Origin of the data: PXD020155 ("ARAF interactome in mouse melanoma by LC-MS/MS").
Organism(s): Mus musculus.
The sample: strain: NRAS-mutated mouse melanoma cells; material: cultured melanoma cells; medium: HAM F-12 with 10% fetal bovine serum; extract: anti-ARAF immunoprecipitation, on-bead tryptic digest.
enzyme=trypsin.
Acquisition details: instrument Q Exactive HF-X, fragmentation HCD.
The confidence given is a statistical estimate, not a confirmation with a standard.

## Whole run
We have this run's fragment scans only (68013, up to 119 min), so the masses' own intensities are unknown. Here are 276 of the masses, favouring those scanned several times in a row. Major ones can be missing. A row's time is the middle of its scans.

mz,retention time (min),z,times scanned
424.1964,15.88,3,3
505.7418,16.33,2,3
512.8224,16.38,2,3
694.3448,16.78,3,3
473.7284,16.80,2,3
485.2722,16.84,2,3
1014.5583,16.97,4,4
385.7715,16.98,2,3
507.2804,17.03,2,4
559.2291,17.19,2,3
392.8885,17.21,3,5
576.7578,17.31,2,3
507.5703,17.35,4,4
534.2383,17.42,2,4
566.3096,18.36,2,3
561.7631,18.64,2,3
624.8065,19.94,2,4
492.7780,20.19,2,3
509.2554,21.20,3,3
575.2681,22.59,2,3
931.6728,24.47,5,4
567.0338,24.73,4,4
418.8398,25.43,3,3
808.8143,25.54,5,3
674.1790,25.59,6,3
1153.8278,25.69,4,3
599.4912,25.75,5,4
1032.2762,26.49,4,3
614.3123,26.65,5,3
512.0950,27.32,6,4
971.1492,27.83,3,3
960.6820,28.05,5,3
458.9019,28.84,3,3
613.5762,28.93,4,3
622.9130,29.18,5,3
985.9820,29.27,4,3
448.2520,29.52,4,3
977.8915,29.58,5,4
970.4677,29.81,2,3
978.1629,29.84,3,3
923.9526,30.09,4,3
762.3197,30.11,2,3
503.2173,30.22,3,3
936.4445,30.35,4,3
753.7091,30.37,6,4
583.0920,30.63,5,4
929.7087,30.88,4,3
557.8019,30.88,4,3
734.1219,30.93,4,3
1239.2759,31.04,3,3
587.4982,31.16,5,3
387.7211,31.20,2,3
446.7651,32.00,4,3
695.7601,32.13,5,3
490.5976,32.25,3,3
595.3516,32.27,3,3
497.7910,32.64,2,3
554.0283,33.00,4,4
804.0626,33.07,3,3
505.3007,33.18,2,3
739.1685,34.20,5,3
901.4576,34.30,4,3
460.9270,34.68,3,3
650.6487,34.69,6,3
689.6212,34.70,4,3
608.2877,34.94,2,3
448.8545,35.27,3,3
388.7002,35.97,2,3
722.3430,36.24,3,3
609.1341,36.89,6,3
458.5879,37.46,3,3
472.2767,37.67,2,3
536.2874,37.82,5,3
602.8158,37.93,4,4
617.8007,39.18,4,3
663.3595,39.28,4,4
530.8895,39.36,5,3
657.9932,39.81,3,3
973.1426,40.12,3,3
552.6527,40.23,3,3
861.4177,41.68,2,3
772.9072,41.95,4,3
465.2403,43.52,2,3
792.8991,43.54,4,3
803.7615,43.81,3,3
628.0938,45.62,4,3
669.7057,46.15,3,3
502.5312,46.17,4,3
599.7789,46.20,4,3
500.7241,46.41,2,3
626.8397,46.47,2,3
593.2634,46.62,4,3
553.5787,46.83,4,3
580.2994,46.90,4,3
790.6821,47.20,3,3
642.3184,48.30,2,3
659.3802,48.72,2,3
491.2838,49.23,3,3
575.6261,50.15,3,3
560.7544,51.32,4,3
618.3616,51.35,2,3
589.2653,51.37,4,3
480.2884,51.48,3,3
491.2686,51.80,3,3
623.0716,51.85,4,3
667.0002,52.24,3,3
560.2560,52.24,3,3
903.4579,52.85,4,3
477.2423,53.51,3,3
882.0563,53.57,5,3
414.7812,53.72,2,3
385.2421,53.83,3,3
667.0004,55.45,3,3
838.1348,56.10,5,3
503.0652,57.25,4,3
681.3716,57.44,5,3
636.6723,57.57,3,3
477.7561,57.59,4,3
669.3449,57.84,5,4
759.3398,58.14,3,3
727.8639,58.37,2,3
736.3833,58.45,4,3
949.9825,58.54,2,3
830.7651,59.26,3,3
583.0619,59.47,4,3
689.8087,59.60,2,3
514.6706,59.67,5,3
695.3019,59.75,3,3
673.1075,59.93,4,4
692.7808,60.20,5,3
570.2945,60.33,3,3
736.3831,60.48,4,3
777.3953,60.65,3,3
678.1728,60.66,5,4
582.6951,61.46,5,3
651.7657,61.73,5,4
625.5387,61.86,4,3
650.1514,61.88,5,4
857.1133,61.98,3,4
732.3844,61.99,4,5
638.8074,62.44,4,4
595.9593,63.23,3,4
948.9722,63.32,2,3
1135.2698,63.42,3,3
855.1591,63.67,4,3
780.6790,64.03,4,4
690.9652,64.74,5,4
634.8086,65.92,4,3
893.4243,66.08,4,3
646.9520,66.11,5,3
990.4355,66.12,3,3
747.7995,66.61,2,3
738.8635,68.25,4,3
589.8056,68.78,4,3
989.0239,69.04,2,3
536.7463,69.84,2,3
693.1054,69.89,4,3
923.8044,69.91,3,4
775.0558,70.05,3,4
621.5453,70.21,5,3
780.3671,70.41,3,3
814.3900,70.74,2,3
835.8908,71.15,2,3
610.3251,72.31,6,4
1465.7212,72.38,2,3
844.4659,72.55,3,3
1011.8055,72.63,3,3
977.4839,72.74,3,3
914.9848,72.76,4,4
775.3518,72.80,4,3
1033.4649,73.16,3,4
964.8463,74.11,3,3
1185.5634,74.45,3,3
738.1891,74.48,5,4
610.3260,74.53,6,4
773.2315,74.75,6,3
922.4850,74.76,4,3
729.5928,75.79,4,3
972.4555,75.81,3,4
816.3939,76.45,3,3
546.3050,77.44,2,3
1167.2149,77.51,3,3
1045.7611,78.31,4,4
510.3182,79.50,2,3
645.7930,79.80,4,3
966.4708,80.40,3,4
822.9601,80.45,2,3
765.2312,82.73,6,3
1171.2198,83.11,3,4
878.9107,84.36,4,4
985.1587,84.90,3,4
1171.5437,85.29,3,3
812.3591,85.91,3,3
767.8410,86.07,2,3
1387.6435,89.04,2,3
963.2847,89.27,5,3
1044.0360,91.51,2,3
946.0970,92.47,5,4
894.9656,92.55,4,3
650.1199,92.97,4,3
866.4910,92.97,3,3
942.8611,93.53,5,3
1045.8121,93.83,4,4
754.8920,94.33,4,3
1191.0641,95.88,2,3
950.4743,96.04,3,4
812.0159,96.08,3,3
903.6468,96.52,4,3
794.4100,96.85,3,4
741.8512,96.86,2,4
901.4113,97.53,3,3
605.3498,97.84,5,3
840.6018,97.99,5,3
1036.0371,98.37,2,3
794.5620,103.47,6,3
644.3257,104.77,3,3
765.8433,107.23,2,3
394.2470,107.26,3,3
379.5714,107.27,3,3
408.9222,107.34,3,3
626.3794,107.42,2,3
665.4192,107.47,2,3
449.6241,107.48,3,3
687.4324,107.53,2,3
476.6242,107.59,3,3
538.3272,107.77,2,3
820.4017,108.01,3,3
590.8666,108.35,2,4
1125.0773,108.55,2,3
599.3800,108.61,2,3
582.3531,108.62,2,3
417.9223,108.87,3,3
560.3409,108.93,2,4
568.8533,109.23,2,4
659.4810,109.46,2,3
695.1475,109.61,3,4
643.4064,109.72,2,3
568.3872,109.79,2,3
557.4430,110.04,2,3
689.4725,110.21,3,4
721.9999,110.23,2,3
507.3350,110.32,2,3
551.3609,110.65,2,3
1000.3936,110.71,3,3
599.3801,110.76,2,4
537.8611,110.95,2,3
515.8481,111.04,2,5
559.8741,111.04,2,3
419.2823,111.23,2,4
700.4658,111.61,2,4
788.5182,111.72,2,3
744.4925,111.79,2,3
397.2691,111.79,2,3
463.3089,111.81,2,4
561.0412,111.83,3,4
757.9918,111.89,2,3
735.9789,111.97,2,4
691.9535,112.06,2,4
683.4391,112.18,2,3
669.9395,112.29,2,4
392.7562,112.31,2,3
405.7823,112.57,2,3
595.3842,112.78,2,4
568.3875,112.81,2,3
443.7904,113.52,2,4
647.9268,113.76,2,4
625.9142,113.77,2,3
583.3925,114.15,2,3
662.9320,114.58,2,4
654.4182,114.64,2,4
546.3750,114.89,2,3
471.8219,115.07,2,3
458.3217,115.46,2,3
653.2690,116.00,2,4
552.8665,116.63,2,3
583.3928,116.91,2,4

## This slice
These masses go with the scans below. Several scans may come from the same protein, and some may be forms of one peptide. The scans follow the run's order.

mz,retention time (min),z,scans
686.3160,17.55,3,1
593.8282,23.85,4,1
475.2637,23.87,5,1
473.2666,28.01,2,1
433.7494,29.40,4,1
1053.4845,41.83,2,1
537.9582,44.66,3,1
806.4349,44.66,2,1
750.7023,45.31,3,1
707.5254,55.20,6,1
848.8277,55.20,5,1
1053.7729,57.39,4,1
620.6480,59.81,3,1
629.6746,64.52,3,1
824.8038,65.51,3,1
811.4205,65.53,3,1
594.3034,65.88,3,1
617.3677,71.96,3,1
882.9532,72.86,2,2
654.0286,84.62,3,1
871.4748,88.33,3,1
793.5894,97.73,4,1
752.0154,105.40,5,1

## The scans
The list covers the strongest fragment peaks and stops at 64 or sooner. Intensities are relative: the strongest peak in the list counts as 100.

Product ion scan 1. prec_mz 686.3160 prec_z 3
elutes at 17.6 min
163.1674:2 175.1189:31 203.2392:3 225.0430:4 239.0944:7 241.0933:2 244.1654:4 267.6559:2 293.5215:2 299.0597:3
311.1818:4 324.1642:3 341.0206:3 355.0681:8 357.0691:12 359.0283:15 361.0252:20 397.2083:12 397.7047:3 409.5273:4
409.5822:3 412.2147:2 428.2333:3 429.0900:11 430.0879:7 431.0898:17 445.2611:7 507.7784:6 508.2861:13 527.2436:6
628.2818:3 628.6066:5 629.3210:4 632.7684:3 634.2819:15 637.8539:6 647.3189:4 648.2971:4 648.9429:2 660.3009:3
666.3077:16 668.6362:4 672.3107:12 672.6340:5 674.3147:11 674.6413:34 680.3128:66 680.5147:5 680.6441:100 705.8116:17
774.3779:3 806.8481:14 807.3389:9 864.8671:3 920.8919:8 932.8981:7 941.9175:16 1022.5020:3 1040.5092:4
Matched peaks: 175.12 -> y1+, 311.18 -> b3+, 324.16 -> y5++, 397.21 -> b8++, 428.23 -> y3-NH3+, 445.26 -> y3+, 527.24 -> b10++, 632.77 -> y10++, 647.32 -> y5+, 648.30 -> b12++, 680.31 -> precursor-H2O+++, 680.64 -> precursor-NH3+++, 705.81 -> b13++, 806.85 -> b15++, 864.87 -> y15-H2O++, 932.90 -> b17-H2O++, 941.92 -> b17++
Leading candidate: GPRPGRGDMEQNDSDNRR
Certainty: 90%
Competing matches: none close

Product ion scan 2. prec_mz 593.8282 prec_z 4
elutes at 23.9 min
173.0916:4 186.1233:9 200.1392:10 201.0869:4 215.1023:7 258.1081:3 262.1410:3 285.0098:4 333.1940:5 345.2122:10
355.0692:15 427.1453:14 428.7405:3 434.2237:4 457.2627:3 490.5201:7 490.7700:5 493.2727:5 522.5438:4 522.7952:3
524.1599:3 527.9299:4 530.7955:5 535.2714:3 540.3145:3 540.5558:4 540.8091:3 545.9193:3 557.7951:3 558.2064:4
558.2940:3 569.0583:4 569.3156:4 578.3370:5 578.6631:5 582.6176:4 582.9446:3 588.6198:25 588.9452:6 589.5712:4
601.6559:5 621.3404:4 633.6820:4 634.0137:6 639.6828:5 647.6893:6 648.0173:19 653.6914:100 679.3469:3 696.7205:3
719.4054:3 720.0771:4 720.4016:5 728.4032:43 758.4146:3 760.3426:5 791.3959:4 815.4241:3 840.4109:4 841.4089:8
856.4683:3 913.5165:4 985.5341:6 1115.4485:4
Matched peaks: 215.10 -> b2+, 434.22 -> b8++, 493.27 -> b5-H2O+, 522.54 -> y17++++, 522.80 -> y17++++ iso1, 540.31 -> y8-NH3++, 569.06 -> y19++++, 578.34 -> y14+++, 589.57 -> precursor-NH3++++, 621.34 -> y15+++, 653.69 -> y16+++, 720.08 -> y18+++, 758.41 -> y19+++
Leading candidate: VDAKPEVQSQPPRVREQRPR
Certainty: 90%
Competing matches: none close

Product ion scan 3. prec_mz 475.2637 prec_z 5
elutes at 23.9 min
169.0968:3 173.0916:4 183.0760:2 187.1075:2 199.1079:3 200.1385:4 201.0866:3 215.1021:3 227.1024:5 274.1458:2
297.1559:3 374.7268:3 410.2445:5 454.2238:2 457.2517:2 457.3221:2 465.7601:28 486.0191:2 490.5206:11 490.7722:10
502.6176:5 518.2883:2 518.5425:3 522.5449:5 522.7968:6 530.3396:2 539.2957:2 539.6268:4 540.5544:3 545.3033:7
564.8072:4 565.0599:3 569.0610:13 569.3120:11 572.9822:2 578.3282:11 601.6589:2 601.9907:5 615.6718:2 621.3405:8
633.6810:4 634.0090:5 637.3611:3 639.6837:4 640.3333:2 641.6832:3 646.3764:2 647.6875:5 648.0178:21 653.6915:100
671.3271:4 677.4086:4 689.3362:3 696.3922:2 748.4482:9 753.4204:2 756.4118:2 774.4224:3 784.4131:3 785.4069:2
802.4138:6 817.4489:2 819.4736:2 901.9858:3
Same neutral mass as scan 2, in a different charge state and at about the same time. Recurring here: that scan's b2+, y14+++, y15+++ and y16+++.
Matched peaks: 187.11 -> a2+, 199.11 -> b4-NH3++, 215.10 -> b2+, 502.62 -> y12+++, 545.30 -> y13+++, 578.33 -> y14+++, 621.34 -> y15+++, 637.36 -> y10-NH3++, 640.33 -> b6+, 653.69 -> y16+++, 696.39 -> y17+++, 753.42 -> y12++, 817.45 -> y13++
Leading candidate: VDAKPEVQSQPPRVREQRPR
Certainty: 90%
Competing matches: none close
Probably mixed in: EAAFRNIK, 2+, precursor 474.77. Ions: 201.09 -> b2+, 530.34 -> y4+, 677.41 -> y5+, 689.34 -> b6+, 748.45 -> y6+, 802.41 -> b7+

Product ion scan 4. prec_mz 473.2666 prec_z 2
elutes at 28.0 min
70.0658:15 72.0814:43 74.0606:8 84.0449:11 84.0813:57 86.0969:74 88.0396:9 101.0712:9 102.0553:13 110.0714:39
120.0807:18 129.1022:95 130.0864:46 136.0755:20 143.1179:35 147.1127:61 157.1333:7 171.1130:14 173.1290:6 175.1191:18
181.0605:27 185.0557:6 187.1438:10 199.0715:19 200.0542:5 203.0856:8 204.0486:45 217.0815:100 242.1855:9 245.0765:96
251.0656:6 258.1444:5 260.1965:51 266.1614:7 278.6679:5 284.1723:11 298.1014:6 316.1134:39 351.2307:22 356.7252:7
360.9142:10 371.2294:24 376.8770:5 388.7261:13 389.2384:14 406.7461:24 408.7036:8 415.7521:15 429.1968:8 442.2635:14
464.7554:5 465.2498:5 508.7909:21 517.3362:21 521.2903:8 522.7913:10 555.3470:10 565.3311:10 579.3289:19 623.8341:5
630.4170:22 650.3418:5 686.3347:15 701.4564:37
Matched peaks: 84.04 -> Imm-E-H2O, 84.08 -> Imm-K-NH3, 86.10 -> Imm-L/I, 88.04 -> a1+, 102.06 -> Imm-E, 129.10 -> y1-H2O+, 130.09 -> y1-NH3+, 147.11 -> y1+, 217.08 -> a2+, 242.19 -> y2-H2O+, 245.08 -> b2+, 258.14 -> KE internal, 260.20 -> y2+, 298.10 -> b3-H2O+, 316.11 -> b3+, 351.23 -> y6++, 371.23 -> y3-H2O+, 389.24 -> y3+, 406.75 -> y7-H2O++, 415.75 -> y7++, 429.20 -> b4+, 442.26 -> EALK internal, 464.76 -> precursor-NH3++, 517.34 -> y4+, 630.42 -> y5+, 686.33 -> b6+, 701.46 -> y6+
Leading candidate: DEALKELK
Certainty: 99%
Competing matches: none close

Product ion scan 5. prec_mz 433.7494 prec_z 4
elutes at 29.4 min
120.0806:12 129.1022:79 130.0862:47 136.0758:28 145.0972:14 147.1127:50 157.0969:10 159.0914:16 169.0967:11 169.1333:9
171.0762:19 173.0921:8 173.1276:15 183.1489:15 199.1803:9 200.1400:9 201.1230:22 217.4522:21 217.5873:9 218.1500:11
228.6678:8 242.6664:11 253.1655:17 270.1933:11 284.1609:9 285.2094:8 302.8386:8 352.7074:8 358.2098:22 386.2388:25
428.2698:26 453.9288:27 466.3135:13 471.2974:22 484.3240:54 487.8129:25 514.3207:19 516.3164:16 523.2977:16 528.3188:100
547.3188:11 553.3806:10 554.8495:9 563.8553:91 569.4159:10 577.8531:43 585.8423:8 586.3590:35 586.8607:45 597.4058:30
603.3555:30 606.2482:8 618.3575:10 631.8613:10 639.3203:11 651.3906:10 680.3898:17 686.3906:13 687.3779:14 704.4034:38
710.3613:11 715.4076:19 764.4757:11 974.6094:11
Matched peaks: 129.10 -> y1-H2O+, 130.09 -> y1-NH3+, 145.10 -> y3++, 147.11 -> y1+, 173.13 -> a2+, 200.14 -> y2-H2O+, 201.12 -> b2+, 218.15 -> y2+, 284.16 -> b3-H2O+, 386.24 -> y4+, 453.93 -> y13+++, 487.81 -> y9++, 523.30 -> y5+, 631.86 -> y12++, 651.39 -> y6+, 680.39 -> y13++, 764.48 -> y7+, 974.61 -> y9+
Leading candidate: LSTAPSNSPILKHPAAK
Certainty: 99%
Competing matches: none close
Probably mixed in: IRITLTSRNVK, 3+, precursor 434.27. Ions: 270.19 -> b2+, 484.32 -> b4+, 597.41 -> b5+, 603.36 -> y5+, 704.40 -> y6+

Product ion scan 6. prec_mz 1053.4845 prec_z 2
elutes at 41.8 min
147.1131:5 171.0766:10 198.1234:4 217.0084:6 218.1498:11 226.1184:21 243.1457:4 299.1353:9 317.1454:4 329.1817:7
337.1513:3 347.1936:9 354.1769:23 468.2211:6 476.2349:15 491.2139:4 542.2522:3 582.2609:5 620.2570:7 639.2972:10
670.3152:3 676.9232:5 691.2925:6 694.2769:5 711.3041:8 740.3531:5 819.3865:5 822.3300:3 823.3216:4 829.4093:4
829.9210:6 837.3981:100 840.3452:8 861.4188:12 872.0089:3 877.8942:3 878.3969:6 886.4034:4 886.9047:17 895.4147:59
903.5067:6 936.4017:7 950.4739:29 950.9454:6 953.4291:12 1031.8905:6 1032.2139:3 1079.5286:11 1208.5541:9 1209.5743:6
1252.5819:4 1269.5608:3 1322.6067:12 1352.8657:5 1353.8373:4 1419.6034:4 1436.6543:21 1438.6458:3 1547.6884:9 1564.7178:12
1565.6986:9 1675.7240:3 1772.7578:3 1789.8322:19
Matched peaks: 147.11 -> y1+, 171.08 -> b2-H2O+, 198.12 -> QP-CO internal, 218.15 -> y2+, 226.12 -> QP internal, 299.14 -> b3-H2O+, 317.15 -> b3+, 329.18 -> y3-H2O+, 347.19 -> y3+, 354.18 -> QPQ internal, 468.22 -> PQQN internal, 476.23 -> y4+, 491.21 -> PTYE internal, 542.25 -> b5+, 582.26 -> PQQNN internal, 620.26 -> PTYEE internal, 639.30 -> y5+, 670.32 -> b6+, 691.29 -> PTYEEA internal, 711.30 -> PQQNNE internal, 740.35 -> y6+, 819.39 -> y7-H2O+, 837.40 -> y7+, 886.40 -> y15-H2O++, 886.90 -> y15-NH3++, 895.41 -> y15++, 950.47 -> y8+, 950.95 -> y16-NH3++, 1079.53 -> y9+, 1208.55 -> y10+, 1269.56 -> b11+, 1322.61 -> y11+, 1419.60 -> y12-NH3+, 1436.65 -> y12+, 1547.69 -> y13-NH3+, 1564.72 -> y13+, 1675.72 -> y14-NH3+, 1789.83 -> y15+
Leading candidate: STQPQQNNEELPTYEEAK
Certainty: 99%
Competing matches: none close

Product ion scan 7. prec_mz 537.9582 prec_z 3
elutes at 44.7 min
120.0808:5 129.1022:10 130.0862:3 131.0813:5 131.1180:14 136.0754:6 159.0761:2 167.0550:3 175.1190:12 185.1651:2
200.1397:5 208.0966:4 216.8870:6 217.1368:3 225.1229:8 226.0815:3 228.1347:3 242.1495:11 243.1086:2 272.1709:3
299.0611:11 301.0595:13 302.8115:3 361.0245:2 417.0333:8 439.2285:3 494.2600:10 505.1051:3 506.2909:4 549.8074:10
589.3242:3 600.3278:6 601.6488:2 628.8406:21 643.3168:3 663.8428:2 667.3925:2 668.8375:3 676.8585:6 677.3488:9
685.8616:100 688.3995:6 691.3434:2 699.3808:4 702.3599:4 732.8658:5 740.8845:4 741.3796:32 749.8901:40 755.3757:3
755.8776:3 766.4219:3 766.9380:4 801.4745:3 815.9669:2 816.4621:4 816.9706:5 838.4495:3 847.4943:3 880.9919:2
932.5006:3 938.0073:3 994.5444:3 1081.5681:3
Matched peaks: 120.08 -> Imm-F, 131.08 -> GT-CO internal, 136.08 -> Imm-Y, 159.08 -> GT internal, 175.12 -> y1+, 225.12 -> b2-NH3+, 242.15 -> b2+, 243.11 -> QN internal, 439.23 -> y3+, 506.29 -> y8++, 549.81 -> y9++, 600.33 -> y10++, 628.84 -> y11++, 676.86 -> y12-H2O++, 677.35 -> y12-NH3++, 685.86 -> y12++, 699.38 -> y5+, 740.88 -> y13-H2O++, 741.38 -> y13-NH3++, 749.89 -> y13++, 838.45 -> y6-NH3+, 994.54 -> y8-NH3+, 1081.57 -> y9-NH3+
Leading candidate: IQNGTSGVRFIYTR
Certainty: 99%
Competing matches: none close

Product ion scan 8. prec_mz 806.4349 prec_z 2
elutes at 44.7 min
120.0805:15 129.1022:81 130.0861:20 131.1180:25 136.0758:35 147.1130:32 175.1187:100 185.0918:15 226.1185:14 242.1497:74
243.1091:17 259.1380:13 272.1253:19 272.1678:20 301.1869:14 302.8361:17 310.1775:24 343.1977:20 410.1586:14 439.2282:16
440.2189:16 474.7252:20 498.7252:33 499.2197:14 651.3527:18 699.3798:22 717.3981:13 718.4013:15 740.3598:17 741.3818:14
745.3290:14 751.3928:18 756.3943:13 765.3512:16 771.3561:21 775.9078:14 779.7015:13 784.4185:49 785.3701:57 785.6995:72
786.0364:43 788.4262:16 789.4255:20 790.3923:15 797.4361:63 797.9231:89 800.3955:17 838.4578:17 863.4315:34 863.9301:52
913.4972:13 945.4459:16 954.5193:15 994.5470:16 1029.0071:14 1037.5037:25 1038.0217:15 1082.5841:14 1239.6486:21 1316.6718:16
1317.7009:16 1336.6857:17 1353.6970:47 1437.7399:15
The same neutral mass as scan 7, at another charge and at about the same time. Recurring here: scan 7's b2+, y1+, y3+ and y5+.
Matched peaks: 120.08 -> Imm-F, 136.08 -> Imm-Y, 175.12 -> y1+, 242.15 -> b2+, 259.14 -> y2-NH3+, 439.23 -> y3+, 699.38 -> y5+, 740.36 -> b8-NH3+, 741.38 -> y13-NH3++, 797.44 -> precursor-H2O++, 797.92 -> precursor-NH3++, 838.46 -> y6-NH3+, 994.55 -> y8-NH3+, 1239.65 -> y11-NH3+, 1336.69 -> b12+, 1353.70 -> y12-NH3+, 1437.74 -> b13+
Leading candidate: IQNGTSGVRFIYTR
Certainty: 90%
Competing matches: none close

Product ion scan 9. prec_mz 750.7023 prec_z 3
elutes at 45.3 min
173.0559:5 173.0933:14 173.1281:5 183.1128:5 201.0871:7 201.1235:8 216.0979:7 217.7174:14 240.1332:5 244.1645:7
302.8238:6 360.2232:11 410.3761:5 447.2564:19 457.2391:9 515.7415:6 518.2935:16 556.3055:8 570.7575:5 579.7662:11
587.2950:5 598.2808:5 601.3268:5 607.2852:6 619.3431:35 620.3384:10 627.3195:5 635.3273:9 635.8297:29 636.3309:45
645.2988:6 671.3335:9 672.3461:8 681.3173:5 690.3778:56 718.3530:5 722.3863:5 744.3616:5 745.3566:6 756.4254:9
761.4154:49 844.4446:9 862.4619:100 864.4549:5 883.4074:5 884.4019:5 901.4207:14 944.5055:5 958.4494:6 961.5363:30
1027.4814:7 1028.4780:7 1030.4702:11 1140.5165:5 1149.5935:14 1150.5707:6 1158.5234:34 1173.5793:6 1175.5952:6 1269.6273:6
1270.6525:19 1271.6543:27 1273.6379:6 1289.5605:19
Matched peaks: 173.09 -> a2+, 173.13 -> VT-CO internal, 183.11 -> VT-H2O internal, 201.09 -> b2+, 201.12 -> VT internal, 360.22 -> y3+, 447.26 -> y4+, 457.24 -> b4+, 515.74 -> b9++, 518.29 -> y5+, 556.31 -> b5+, 570.76 -> b11-H2O++, 579.77 -> b11++, 601.33 -> y6-H2O+, 619.34 -> y6+, 645.30 -> b12++, 671.33 -> b6+, 690.38 -> y7+, 745.36 -> b14++, 761.42 -> y8+, 844.44 -> y9-H2O+, 862.46 -> y9+, 883.41 -> b8-H2O+, 884.40 -> b8-NH3+, 901.42 -> b8+, 944.51 -> y10-NH3+, 961.54 -> y10+, 1030.47 -> b9+, 1140.52 -> b11-H2O+, 1149.59 -> y12+, 1158.52 -> b11+, 1289.56 -> b12+
Leading candidate: AEKQVDTEEAGMVTAATASNVK
Certainty: 99%
Competing matches: none close

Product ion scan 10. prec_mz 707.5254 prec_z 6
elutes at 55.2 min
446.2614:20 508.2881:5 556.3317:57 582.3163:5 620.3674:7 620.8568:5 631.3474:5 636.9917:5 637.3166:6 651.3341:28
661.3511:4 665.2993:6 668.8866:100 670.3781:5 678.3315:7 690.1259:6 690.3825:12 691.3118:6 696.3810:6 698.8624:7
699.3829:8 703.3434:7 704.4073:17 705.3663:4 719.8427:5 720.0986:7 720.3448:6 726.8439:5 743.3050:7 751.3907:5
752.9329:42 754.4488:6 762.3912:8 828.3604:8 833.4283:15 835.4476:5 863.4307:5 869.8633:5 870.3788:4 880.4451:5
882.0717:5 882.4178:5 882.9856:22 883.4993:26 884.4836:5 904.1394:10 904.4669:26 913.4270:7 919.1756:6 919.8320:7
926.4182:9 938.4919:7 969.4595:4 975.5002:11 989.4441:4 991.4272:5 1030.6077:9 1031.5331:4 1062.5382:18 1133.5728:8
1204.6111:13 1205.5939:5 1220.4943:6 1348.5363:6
Matched peaks: 446.26 -> y12+++, 556.33 -> y10++, 620.37 -> y11++, 665.30 -> b6+, 668.89 -> y12++, 704.41 -> y13++, 743.31 -> b12++, 752.93 -> y14++, 828.36 -> b7+, 882.99 -> y16++, 919.18 -> y25+++, 926.42 -> b16++, 991.43 -> b8+, 1220.49 -> b10+, 1348.54 -> b11+
Leading candidate: NQDHGLYYNDQHPGVLHEMVKPYPAPQPARTEVAVLR
Certainty: 90%
Competing matches: none close

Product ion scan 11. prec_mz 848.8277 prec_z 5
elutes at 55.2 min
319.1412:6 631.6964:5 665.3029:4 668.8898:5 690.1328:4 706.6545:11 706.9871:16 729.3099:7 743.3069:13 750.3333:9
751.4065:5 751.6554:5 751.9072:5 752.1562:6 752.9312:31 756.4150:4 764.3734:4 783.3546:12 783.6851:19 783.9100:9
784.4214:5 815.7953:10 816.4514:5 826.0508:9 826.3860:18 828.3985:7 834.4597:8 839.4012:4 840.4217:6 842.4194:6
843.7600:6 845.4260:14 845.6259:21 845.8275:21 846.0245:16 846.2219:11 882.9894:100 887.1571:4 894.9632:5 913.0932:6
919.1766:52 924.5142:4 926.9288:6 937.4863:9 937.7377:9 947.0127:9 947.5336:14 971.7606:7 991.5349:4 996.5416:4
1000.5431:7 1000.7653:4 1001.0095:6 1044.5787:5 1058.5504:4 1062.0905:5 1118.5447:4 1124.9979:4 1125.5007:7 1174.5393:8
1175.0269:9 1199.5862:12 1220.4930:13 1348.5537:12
The same neutral mass as scan 10, at another charge and at about the same time. The peaks in common include that scan's b6+, b10+, b11+, b12++, y12++, y14++, y16++ and y25+++.
Matched peaks: 631.70 -> y17+++, 665.30 -> b6+, 668.89 -> y12++, 706.65 -> b18+++, 706.99 -> b18+++ iso1, 743.31 -> b12++, 750.33 -> b19+++, 751.41 -> y20+++, 752.93 -> y14++, 783.35 -> b20+++, 783.69 -> b20+++ iso1, 826.05 -> b21+++, 826.39 -> b21+++ iso1, 834.46 -> y15++, 845.43 -> precursor-NH3^5, 845.63 -> precursor-NH3^5 iso1, 845.83 -> precursor-NH3^5 iso2, 846.02 -> precursor-NH3^5 iso3, 882.99 -> y16++, 919.18 -> y25+++, 1062.09 -> y19++, 1125.00 -> b19++, 1125.50 -> b19++ iso1, 1174.54 -> b20++, 1220.49 -> b10+, 1348.55 -> b11+
Leading candidate: NQDHGLYYNDQHPGVLHEMVKPYPAPQPARTEVAVLR
Certainty: 90%
Competing matches: none close

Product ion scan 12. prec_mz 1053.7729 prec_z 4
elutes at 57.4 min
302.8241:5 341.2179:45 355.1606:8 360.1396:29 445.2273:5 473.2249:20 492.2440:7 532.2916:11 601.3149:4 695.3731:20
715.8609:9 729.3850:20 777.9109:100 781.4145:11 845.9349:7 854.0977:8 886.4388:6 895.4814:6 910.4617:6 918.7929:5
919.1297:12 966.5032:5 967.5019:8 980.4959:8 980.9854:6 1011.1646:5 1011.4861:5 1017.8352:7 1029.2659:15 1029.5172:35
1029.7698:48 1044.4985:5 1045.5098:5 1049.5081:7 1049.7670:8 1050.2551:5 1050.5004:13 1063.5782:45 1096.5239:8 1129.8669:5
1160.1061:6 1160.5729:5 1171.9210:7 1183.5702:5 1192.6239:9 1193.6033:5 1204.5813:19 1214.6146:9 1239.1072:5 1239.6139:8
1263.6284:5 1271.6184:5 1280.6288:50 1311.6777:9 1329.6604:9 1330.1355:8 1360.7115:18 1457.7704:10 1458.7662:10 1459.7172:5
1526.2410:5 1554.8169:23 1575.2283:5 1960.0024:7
Matched peaks: 341.22 -> y3+, 355.16 -> PQE internal, 360.14 -> b3+, 445.23 -> a4+, 473.22 -> b4+, 492.24 -> PPPAE internal, 532.29 -> y10++, 601.31 -> b5+, 695.37 -> y6+, 715.86 -> b12-H2O++, 729.39 -> y14++, 777.91 -> y15++, 781.41 -> b13++, 845.93 -> b14++, 895.48 -> y8+, 910.46 -> b15++, 1011.49 -> y19++, 1029.27 -> precursor-H3PO4++++, 1029.52 -> precursor-H3PO4++++ iso1, 1029.77 -> precursor-H3PO4++++ iso2, 1049.51 -> precursor-NH3++++, 1049.77 -> precursor-NH3++++ iso1, 1050.50 -> b27+++, 1063.58 -> y10+, 1096.52 -> y29+++, 1183.57 -> b10+, 1192.62 -> y11+, 1204.58 -> y32+++, 1280.63 -> b22-H3PO4++, 1311.68 -> b11+, 1360.71 -> y13+, 1457.77 -> y14+, 1458.77 -> y14+ iso1, 1526.24 -> b27-H3PO4++, 1554.82 -> y15+, 1575.23 -> b27++
Leading candidate: TEELKPQVEEKHLEELEEKS[Phospho]ATPPPAEPASLPQEPPK
Certainty: 55%
Competing matches: TEELKPQVEEKHLEELEEKSAT[Phospho]PPPAEPASLPQEPPK (prob. 40%)

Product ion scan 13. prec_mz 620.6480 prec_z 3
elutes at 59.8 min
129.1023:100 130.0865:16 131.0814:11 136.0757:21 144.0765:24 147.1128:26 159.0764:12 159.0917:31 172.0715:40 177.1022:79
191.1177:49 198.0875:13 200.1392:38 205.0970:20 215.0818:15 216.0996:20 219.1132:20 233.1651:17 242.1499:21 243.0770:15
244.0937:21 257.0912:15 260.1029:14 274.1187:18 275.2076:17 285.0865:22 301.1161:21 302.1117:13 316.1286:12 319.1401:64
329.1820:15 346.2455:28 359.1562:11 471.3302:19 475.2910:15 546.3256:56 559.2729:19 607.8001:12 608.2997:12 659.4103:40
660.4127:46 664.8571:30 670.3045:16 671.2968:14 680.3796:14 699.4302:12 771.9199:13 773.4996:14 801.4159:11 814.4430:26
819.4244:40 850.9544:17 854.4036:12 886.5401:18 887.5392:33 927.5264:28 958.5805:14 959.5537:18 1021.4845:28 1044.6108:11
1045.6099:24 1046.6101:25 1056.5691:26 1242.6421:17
Matched peaks: 129.10 -> y1-H2O+, 130.09 -> y1-NH3+, 147.11 -> y1+, 159.09 -> Imm-W, 177.10 -> a2+, 205.10 -> b2+, 301.12 -> NEG internal, 302.11 -> b3-NH3+, 319.14 -> b3+, 471.33 -> y4+, 814.44 -> y7+, 819.42 -> y14-H2O++, 927.53 -> y8+, 1056.57 -> y9+, 1242.64 -> y10+
Leading candidate: GFNEGLWEIDNNPKVK
Certainty: 98%
Competing matches: none close
Probably mixed in: NGFIQSLKDDPSQSANLLAEAKK, 4+, precursor 619.33. Ions: 172.07 -> b2+, 275.21 -> y2+, 346.25 -> y3+, 475.29 -> y4+, 546.33 -> y5+, 659.41 -> y6+, 886.54 -> y8+, 1044.61 -> y10+

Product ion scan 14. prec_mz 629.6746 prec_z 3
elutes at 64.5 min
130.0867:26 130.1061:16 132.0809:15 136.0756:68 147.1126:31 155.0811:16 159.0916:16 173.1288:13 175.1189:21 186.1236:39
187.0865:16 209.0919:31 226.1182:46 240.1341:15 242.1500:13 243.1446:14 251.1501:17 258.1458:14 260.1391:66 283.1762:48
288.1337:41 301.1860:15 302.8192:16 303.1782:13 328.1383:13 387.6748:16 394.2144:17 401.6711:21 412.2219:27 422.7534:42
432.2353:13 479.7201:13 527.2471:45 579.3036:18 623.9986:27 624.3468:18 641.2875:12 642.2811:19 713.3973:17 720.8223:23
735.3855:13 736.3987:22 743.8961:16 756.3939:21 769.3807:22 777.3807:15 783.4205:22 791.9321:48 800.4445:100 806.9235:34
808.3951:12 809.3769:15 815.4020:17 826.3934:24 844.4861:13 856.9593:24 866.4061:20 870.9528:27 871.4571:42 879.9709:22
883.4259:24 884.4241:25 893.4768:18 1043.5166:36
Matched peaks: 130.09 -> y1-NH3+, 147.11 -> y1+, 159.09 -> Imm-W, 258.15 -> y2-NH3+, 260.14 -> a2+, 288.13 -> b2+, 422.75 -> y7++, 624.00 -> precursor-NH3+++, 735.39 -> y12-NH3++, 743.90 -> y12++, 791.93 -> y13-NH3++, 800.44 -> y13++, 806.92 -> b13++, 815.40 -> b6+, 844.49 -> y7+, 870.95 -> b14++, 871.46 -> b14++ iso1, 893.48 -> y14++, 1043.52 -> b8+
Leading candidate: TWLERELDALRTQQK
Certainty: 99%
Competing matches: none close

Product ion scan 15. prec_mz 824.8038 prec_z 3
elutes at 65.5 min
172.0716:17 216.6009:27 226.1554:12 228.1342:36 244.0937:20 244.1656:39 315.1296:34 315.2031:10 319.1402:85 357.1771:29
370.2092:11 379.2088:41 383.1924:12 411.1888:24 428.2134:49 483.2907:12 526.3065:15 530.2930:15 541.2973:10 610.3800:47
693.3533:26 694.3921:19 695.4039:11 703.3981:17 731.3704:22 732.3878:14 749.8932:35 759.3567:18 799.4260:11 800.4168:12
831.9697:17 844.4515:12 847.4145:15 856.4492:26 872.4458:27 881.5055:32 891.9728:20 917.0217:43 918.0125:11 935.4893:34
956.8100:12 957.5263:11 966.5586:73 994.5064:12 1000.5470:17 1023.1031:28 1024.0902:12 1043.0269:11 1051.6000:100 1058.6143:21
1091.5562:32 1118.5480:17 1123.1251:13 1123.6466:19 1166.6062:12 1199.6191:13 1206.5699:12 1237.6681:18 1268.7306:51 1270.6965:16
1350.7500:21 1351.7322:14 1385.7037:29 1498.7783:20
Matched peaks: 228.13 -> b2+, 315.13 -> NEA internal, 357.18 -> b3+, 370.21 -> AVQA internal, 411.19 -> b4-NH3+, 428.21 -> b4+, 526.31 -> y9++, 541.30 -> b5+, 610.38 -> y5+, 831.97 -> y15++, 881.51 -> y16++, 917.02 -> y17++, 966.56 -> y18++, 1000.55 -> b19++, 1023.10 -> y19++, 1051.60 -> y9+, 1058.61 -> y20++, 1123.13 -> y21++, 1237.67 -> y11+, 1350.75 -> y12+
Leading candidate: INEAIVAVQAIIADPKTDHRLGK
Certainty: 99%
Competing matches: none close
Probably mixed in: NGFIQSLKDDPSQSANVLGEAQKLNDSQAPK, 4+, precursor 825.67. Ions: 172.07 -> b2+, 244.17 -> y2+, 315.20 -> y3+, 319.14 -> b3+, 530.29 -> y5+, 872.45 -> y8+, 1118.55 -> b10+, 1385.70 -> y13+, 1498.78 -> y14+

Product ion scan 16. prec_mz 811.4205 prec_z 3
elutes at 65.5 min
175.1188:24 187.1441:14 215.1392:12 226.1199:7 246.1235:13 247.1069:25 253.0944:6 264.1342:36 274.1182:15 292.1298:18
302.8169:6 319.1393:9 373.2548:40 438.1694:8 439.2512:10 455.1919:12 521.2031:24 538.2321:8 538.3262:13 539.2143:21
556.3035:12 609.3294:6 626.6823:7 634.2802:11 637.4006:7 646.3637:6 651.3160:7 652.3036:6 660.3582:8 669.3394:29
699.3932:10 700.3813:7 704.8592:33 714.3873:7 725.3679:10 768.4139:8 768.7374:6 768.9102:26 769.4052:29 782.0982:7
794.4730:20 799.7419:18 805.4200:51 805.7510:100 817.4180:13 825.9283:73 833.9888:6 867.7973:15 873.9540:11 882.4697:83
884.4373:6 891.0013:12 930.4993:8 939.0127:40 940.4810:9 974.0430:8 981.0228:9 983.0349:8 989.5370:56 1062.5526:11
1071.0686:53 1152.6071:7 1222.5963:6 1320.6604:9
Matched peaks: 175.12 -> y1+, 187.14 -> TL-CO internal, 215.14 -> TL internal, 264.13 -> a2+, 274.12 -> b2-H2O+, 292.13 -> b2+, 438.17 -> b3-NH3+, 455.19 -> b3+, 538.23 -> b4-H2O+, 539.21 -> b4-NH3+, 651.32 -> b5-H2O+, 652.30 -> b5-NH3+, 669.34 -> y10++, 704.86 -> y11++, 768.74 -> y18+++, 768.91 -> y12++, 769.41 -> y12++ iso1, 805.42 -> precursor-H2O+++, 805.75 -> precursor-NH3+++, 817.42 -> y13-NH3++, 825.93 -> y13++, 873.95 -> y14-NH3++, 882.47 -> y14++, 930.50 -> y15-NH3++, 939.01 -> y15++, 981.02 -> y16-NH3++, 989.54 -> y16++, 1062.55 -> y17-NH3++, 1071.07 -> y17++, 1152.61 -> y18++, 1320.66 -> y10-NH3+
Leading candidate: QYYTLLNKAPEYLHRFYGR
Certainty: 99%
Competing matches: none close

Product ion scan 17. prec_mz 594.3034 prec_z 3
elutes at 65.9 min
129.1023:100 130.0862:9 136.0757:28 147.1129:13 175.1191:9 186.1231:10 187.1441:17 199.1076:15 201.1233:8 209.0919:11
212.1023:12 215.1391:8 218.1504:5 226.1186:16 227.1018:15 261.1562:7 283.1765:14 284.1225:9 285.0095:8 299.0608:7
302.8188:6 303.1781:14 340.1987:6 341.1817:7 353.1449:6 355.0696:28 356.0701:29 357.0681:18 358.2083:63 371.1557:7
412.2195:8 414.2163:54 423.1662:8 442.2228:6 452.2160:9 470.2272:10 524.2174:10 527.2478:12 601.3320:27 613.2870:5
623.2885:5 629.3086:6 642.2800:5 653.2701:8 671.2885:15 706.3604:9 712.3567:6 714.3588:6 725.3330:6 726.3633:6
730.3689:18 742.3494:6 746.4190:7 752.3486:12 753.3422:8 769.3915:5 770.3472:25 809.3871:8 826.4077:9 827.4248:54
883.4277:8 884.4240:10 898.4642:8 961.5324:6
Matched peaks: 129.10 -> y1-H2O+, 130.09 -> y1-NH3+, 147.11 -> y1+, 261.16 -> y2+, 284.12 -> PEG internal, 340.20 -> y3-H2O+, 341.18 -> y3-NH3+, 358.21 -> y3+, 371.16 -> PEGS internal, 414.22 -> y8++, 423.17 -> b3+, 470.23 -> PEGSV internal, 524.22 -> b4+, 601.33 -> y6+, 653.27 -> b5-H2O+, 671.29 -> b5+, 706.36 -> b6-CH4SO+, 712.36 -> y7-H2O+, 730.37 -> y7+, 752.35 -> b6-H2O+, 770.35 -> b6+, 827.42 -> y8+, 883.43 -> b7+, 898.46 -> y9+
Leading candidate: FM[Oxidation]QTFVLAPEGSVPNK
Certainty: 99%
Competing matches: none close

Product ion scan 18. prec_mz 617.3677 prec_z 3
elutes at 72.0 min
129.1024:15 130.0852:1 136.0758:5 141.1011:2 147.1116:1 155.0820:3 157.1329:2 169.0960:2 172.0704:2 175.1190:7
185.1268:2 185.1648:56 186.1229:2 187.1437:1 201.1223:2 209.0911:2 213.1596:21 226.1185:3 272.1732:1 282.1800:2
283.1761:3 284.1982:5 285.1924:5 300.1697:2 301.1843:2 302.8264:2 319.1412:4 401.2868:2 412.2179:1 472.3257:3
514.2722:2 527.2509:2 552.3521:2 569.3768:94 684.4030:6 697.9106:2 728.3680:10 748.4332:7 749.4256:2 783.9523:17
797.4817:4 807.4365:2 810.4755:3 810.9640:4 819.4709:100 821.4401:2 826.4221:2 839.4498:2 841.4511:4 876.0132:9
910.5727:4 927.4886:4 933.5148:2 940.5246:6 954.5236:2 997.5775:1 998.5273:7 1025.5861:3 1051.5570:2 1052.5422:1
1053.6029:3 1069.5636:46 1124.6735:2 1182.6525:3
Matched peaks: 141.10 -> PA-CO internal, 157.13 -> IA-CO internal, 169.10 -> PA internal, 175.12 -> y1+, 185.13 -> IA internal, 185.16 -> a2+, 213.16 -> b2+, 282.18 -> PAL internal, 284.20 -> b3+, 285.19 -> y5++, 401.29 -> y3+, 472.33 -> y4+, 552.35 -> y5-NH3+, 569.38 -> y5+, 684.40 -> y6+, 697.91 -> y12++, 748.43 -> y13++, 783.95 -> y14++, 797.48 -> y7+, 810.96 -> y15-NH3++, 819.47 -> y15++, 876.01 -> y16++, 910.57 -> y8+, 940.52 -> b9+, 1053.60 -> b10+, 1124.67 -> y10+
Leading candidate: VIAATNRVDILDPALLR
Certainty: 99%
Competing matches: none close

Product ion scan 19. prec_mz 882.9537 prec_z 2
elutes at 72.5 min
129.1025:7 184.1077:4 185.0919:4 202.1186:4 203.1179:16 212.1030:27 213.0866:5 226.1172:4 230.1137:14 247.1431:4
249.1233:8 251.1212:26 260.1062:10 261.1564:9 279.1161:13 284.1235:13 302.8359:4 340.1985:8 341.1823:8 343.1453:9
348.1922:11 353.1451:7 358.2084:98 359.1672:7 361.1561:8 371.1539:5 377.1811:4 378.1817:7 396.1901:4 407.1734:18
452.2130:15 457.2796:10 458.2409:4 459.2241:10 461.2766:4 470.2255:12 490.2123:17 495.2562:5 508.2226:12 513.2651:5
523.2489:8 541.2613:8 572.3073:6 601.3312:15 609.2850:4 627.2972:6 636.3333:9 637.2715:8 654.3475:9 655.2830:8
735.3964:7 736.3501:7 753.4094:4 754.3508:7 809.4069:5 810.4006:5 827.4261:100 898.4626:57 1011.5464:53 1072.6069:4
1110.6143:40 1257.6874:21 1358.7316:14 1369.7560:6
Relative to scan 17, this peptide measures about 16.00 Da lighter. Shared peaks include scan 17's y2+, y3+, y6+, y8+ and y9+. Moved by the same mass: scan 17's b3+ to 407.17, b4+ to 508.22.
Matched peaks: 129.10 -> y1-H2O+, 184.11 -> PN-CO internal, 202.12 -> QT-CO internal, 212.10 -> PN internal, 230.11 -> QT internal, 247.14 -> FV internal, 249.12 -> TF internal, 251.12 -> a2+, 260.11 -> MQ internal, 261.16 -> y2+, 279.12 -> b2+, 284.12 -> PEG internal, 340.20 -> y3-H2O+, 341.18 -> y3-NH3+, 343.15 -> MQT-H2O internal, 348.19 -> TFV internal, 358.21 -> y3+, 361.16 -> MQT internal, 371.15 -> PEGS internal, 377.18 -> QTF internal, 407.17 -> b3+, 457.28 -> y4+, 461.28 -> TFVL internal, 470.23 -> PEGSV internal, 490.21 -> b4-H2O+, 508.22 -> b4+, 601.33 -> y6+, 736.35 -> b6-H2O+, 810.40 -> y8-NH3+, 827.43 -> y8+, 898.46 -> y9+, 1011.55 -> y10+, 1110.61 -> y11+, 1257.69 -> y12+, 1358.73 -> y13+
Leading candidate: FMQTFVLAPEGSVPNK
Certainty: 99%
Competing matches: none close

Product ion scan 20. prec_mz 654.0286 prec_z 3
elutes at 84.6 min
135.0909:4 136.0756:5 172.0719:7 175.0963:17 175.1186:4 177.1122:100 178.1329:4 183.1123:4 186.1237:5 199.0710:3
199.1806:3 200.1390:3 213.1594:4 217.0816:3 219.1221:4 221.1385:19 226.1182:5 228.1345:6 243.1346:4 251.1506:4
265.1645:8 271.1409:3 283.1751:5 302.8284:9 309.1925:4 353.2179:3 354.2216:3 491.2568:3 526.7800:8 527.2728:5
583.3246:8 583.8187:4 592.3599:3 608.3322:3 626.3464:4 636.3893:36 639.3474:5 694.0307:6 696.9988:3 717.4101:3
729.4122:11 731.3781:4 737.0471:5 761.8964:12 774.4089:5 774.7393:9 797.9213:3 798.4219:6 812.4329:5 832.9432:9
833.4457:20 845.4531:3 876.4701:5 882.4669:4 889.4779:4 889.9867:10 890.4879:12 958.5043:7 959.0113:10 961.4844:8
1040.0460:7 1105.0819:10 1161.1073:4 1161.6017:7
Matched peaks: 608.33 -> b6-H2O+, 626.35 -> b6+, 717.41 -> y7+, 961.48 -> y9+
Leading candidate: EKAPSIIFIDELDAIGTK
Certainty: 40%
Competing matches: none close

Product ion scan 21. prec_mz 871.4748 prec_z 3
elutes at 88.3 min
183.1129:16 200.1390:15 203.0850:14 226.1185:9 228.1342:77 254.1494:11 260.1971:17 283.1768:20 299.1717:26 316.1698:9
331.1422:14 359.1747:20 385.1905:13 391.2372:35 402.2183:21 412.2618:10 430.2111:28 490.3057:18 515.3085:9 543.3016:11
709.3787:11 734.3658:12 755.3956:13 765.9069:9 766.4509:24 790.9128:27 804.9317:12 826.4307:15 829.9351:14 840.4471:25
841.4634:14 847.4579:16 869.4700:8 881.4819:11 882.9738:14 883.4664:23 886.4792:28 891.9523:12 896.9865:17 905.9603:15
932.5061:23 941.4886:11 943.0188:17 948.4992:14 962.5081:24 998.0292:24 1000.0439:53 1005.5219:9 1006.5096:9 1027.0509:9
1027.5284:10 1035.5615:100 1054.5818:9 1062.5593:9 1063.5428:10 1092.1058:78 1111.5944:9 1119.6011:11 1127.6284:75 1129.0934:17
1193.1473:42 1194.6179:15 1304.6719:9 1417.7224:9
Matched peaks: 200.14 -> a3+, 203.09 -> MA internal, 228.13 -> b3+, 260.20 -> y2+, 299.17 -> LAN internal, 316.17 -> MAL internal, 359.17 -> b4+, 391.24 -> y3+, 402.22 -> a5+, 430.21 -> b5+, 490.31 -> y4+, 543.30 -> b6+, 765.91 -> y12++, 766.45 -> y6+, 829.94 -> y13++, 841.46 -> b9+, 881.48 -> y7+, 886.48 -> y14++, 943.02 -> y15++, 1000.04 -> y16++, 1005.52 -> b18++, 1027.05 -> y17-NH3++, 1035.56 -> y17++, 1092.11 -> y18++, 1111.59 -> b20++, 1127.63 -> y19++, 1193.15 -> y20++, 1417.72 -> y11+
Leading candidate: AGVMALANLLQIQRHDDYLVMLK
Certainty: 99%
Competing matches: none close

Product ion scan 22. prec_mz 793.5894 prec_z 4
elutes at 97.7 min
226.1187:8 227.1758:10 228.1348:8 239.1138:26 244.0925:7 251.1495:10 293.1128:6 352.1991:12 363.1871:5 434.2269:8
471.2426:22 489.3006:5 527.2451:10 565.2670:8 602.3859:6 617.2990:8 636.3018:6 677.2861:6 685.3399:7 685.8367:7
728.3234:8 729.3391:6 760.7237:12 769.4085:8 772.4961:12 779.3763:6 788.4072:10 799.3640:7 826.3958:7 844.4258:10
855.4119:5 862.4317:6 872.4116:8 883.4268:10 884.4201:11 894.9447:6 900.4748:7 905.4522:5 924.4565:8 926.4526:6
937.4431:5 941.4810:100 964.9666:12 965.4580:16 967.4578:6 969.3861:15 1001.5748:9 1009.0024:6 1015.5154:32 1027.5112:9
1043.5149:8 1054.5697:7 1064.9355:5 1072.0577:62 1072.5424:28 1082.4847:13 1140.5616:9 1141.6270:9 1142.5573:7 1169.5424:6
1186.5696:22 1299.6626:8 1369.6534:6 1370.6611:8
Matched peaks: no assignments
Leading candidate: not identified

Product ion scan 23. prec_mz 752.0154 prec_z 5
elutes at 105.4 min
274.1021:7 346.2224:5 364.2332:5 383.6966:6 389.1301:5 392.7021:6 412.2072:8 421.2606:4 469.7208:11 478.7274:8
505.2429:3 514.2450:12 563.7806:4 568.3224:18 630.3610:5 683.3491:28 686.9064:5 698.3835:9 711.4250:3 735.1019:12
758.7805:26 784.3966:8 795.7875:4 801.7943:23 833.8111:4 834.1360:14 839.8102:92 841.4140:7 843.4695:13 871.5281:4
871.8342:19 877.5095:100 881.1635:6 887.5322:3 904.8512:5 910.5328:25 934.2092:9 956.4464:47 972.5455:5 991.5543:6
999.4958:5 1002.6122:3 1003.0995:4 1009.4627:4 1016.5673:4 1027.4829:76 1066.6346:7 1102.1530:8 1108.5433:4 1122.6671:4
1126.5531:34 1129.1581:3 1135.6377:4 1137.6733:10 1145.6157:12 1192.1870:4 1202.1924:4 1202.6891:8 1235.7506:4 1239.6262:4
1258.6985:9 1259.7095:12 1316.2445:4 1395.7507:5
Matched peaks: 274.10 -> DTG internal, 346.22 -> b3-H2O+, 364.23 -> b3+, 383.70 -> b7-H2O++, 389.13 -> DTGD internal, 392.70 -> b7++, 412.21 -> b8-H2O++, 421.26 -> b4+, 469.72 -> b9-H2O++, 478.73 -> b9++, 505.24 -> b10-H2O++, 514.25 -> b10++, 563.78 -> b11++, 568.32 -> b5+, 683.35 -> b6+, 698.38 -> y11++, 711.43 -> y17+++, 735.10 -> y18+++, 758.78 -> y19+++, 784.40 -> b7+, 801.79 -> y20+++, 839.81 -> y21+++, 841.41 -> b8+, 877.51 -> y22+++, 887.53 -> y7+, 910.53 -> y23+++, 934.21 -> y24+++, 956.45 -> b9+, 972.55 -> y25+++, 991.55 -> y26+++, 999.50 -> a10+, 1002.61 -> y16++, 1009.46 -> b10-H2O+, 1016.57 -> y8+, 1027.48 -> b10+, 1066.63 -> y17++, 1102.15 -> y18++, 1108.54 -> b11-H2O+, 1126.55 -> b11+, 1129.16 -> y19-NH3++, 1137.67 -> y19++, 1145.62 -> y9+, 1202.19 -> y20++, 1202.69 -> y20++ iso1, 1239.63 -> b12+, 1258.70 -> y10+, 1259.71 -> y10+ iso1, 1395.75 -> y11+
Leading candidate: HILGFDTGDAVLNEAAQILRLLHIEELRELQTK
Certainty: 99%
Competing matches: none close

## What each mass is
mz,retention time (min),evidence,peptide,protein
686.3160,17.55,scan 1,GPRPGRGDMEQNDSDNRR,G3bp2
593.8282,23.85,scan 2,VDAKPEVQSQPPRVREQRPR,G3bp2
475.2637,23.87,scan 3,VDAKPEVQSQPPRVREQRPR,G3bp2
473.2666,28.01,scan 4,DEALKELK,Amotl1
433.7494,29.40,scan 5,LSTAPSNSPILKHPAAK,Amotl1
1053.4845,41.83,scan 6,STQPQQNNEELPTYEEAK,Amotl1
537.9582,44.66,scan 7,IQNGTSGVRFIYTR,Hnrnph2
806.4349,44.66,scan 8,IQNGTSGVRFIYTR,Hnrnph2
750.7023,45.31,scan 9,AEKQVDTEEAGMVTAATASNVK,Psip1
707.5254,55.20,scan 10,NQDHGLYYNDQHPGVLHEMVKPYPAPQPARTEVAVLR,Amotl1
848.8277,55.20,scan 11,NQDHGLYYNDQHPGVLHEMVKPYPAPQPARTEVAVLR,Amotl1
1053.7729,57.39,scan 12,TEELKPQVEEKHLEELEEKS[Phospho]ATPPPAEPASLPQEPPK (site uncertain),G3bp2
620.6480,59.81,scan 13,GFNEGLWEIDNNPKVK,Psip1
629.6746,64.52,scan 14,TWLERELDALRTQQK,Amotl1
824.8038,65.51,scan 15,INEAIVAVQAIIADPKTDHRLGK,RTRAF
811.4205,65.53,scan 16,QYYTLLNKAPEYLHRFYGR,G3bp2
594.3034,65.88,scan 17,FM[Oxidation]QTFVLAPEGSVPNK,G3bp2
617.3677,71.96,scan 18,VIAATNRVDILDPALLR,Psmc3
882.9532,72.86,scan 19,FMQTFVLAPEGSVPNK,G3bp2
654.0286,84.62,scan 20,EKAPSIIFIDELDAIGTK (only a guess),"Psmc3, if the peptide is right"
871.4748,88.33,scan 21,AGVMALANLLQIQRHDDYLVMLK,RTRAF
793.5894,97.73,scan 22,not assigned,-
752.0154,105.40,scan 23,HILGFDTGDAVLNEAAQILRLLHIEELRELQTK,RTRAF

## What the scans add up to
- Scans 1, 2, 3, 12, 16, 17 and 19: 5 peptides of Ras GTPase-activating protein-binding protein 2 (G3bp2, P97379). These scans cover residues 18-36, 108-123, 206-242, 278-297 and 306-323 of its 482 residues.
- Scans 4, 5, 6, 10, 11 and 14: 5 peptides of Angiomotin-like protein 1 (Amotl1, Q9D4H4). These scans cover residues 178-195, 259-266, 339-375, 646-660 and 911-927 of its 968 residues.
- Scans 9 and 13: 2 peptides of PC4 and SFRS1-interacting protein (Psip1, Q99JF8). These scans cover residues 76-91 and 153-174 of its 528 residues.
- Scans 15, 21 and 23: 3 peptides of RNA transcription, translation and transport factor protein (RTRAF, Q9CQE8). These scans cover residues 132-154 and 186-241 of its 244 residues.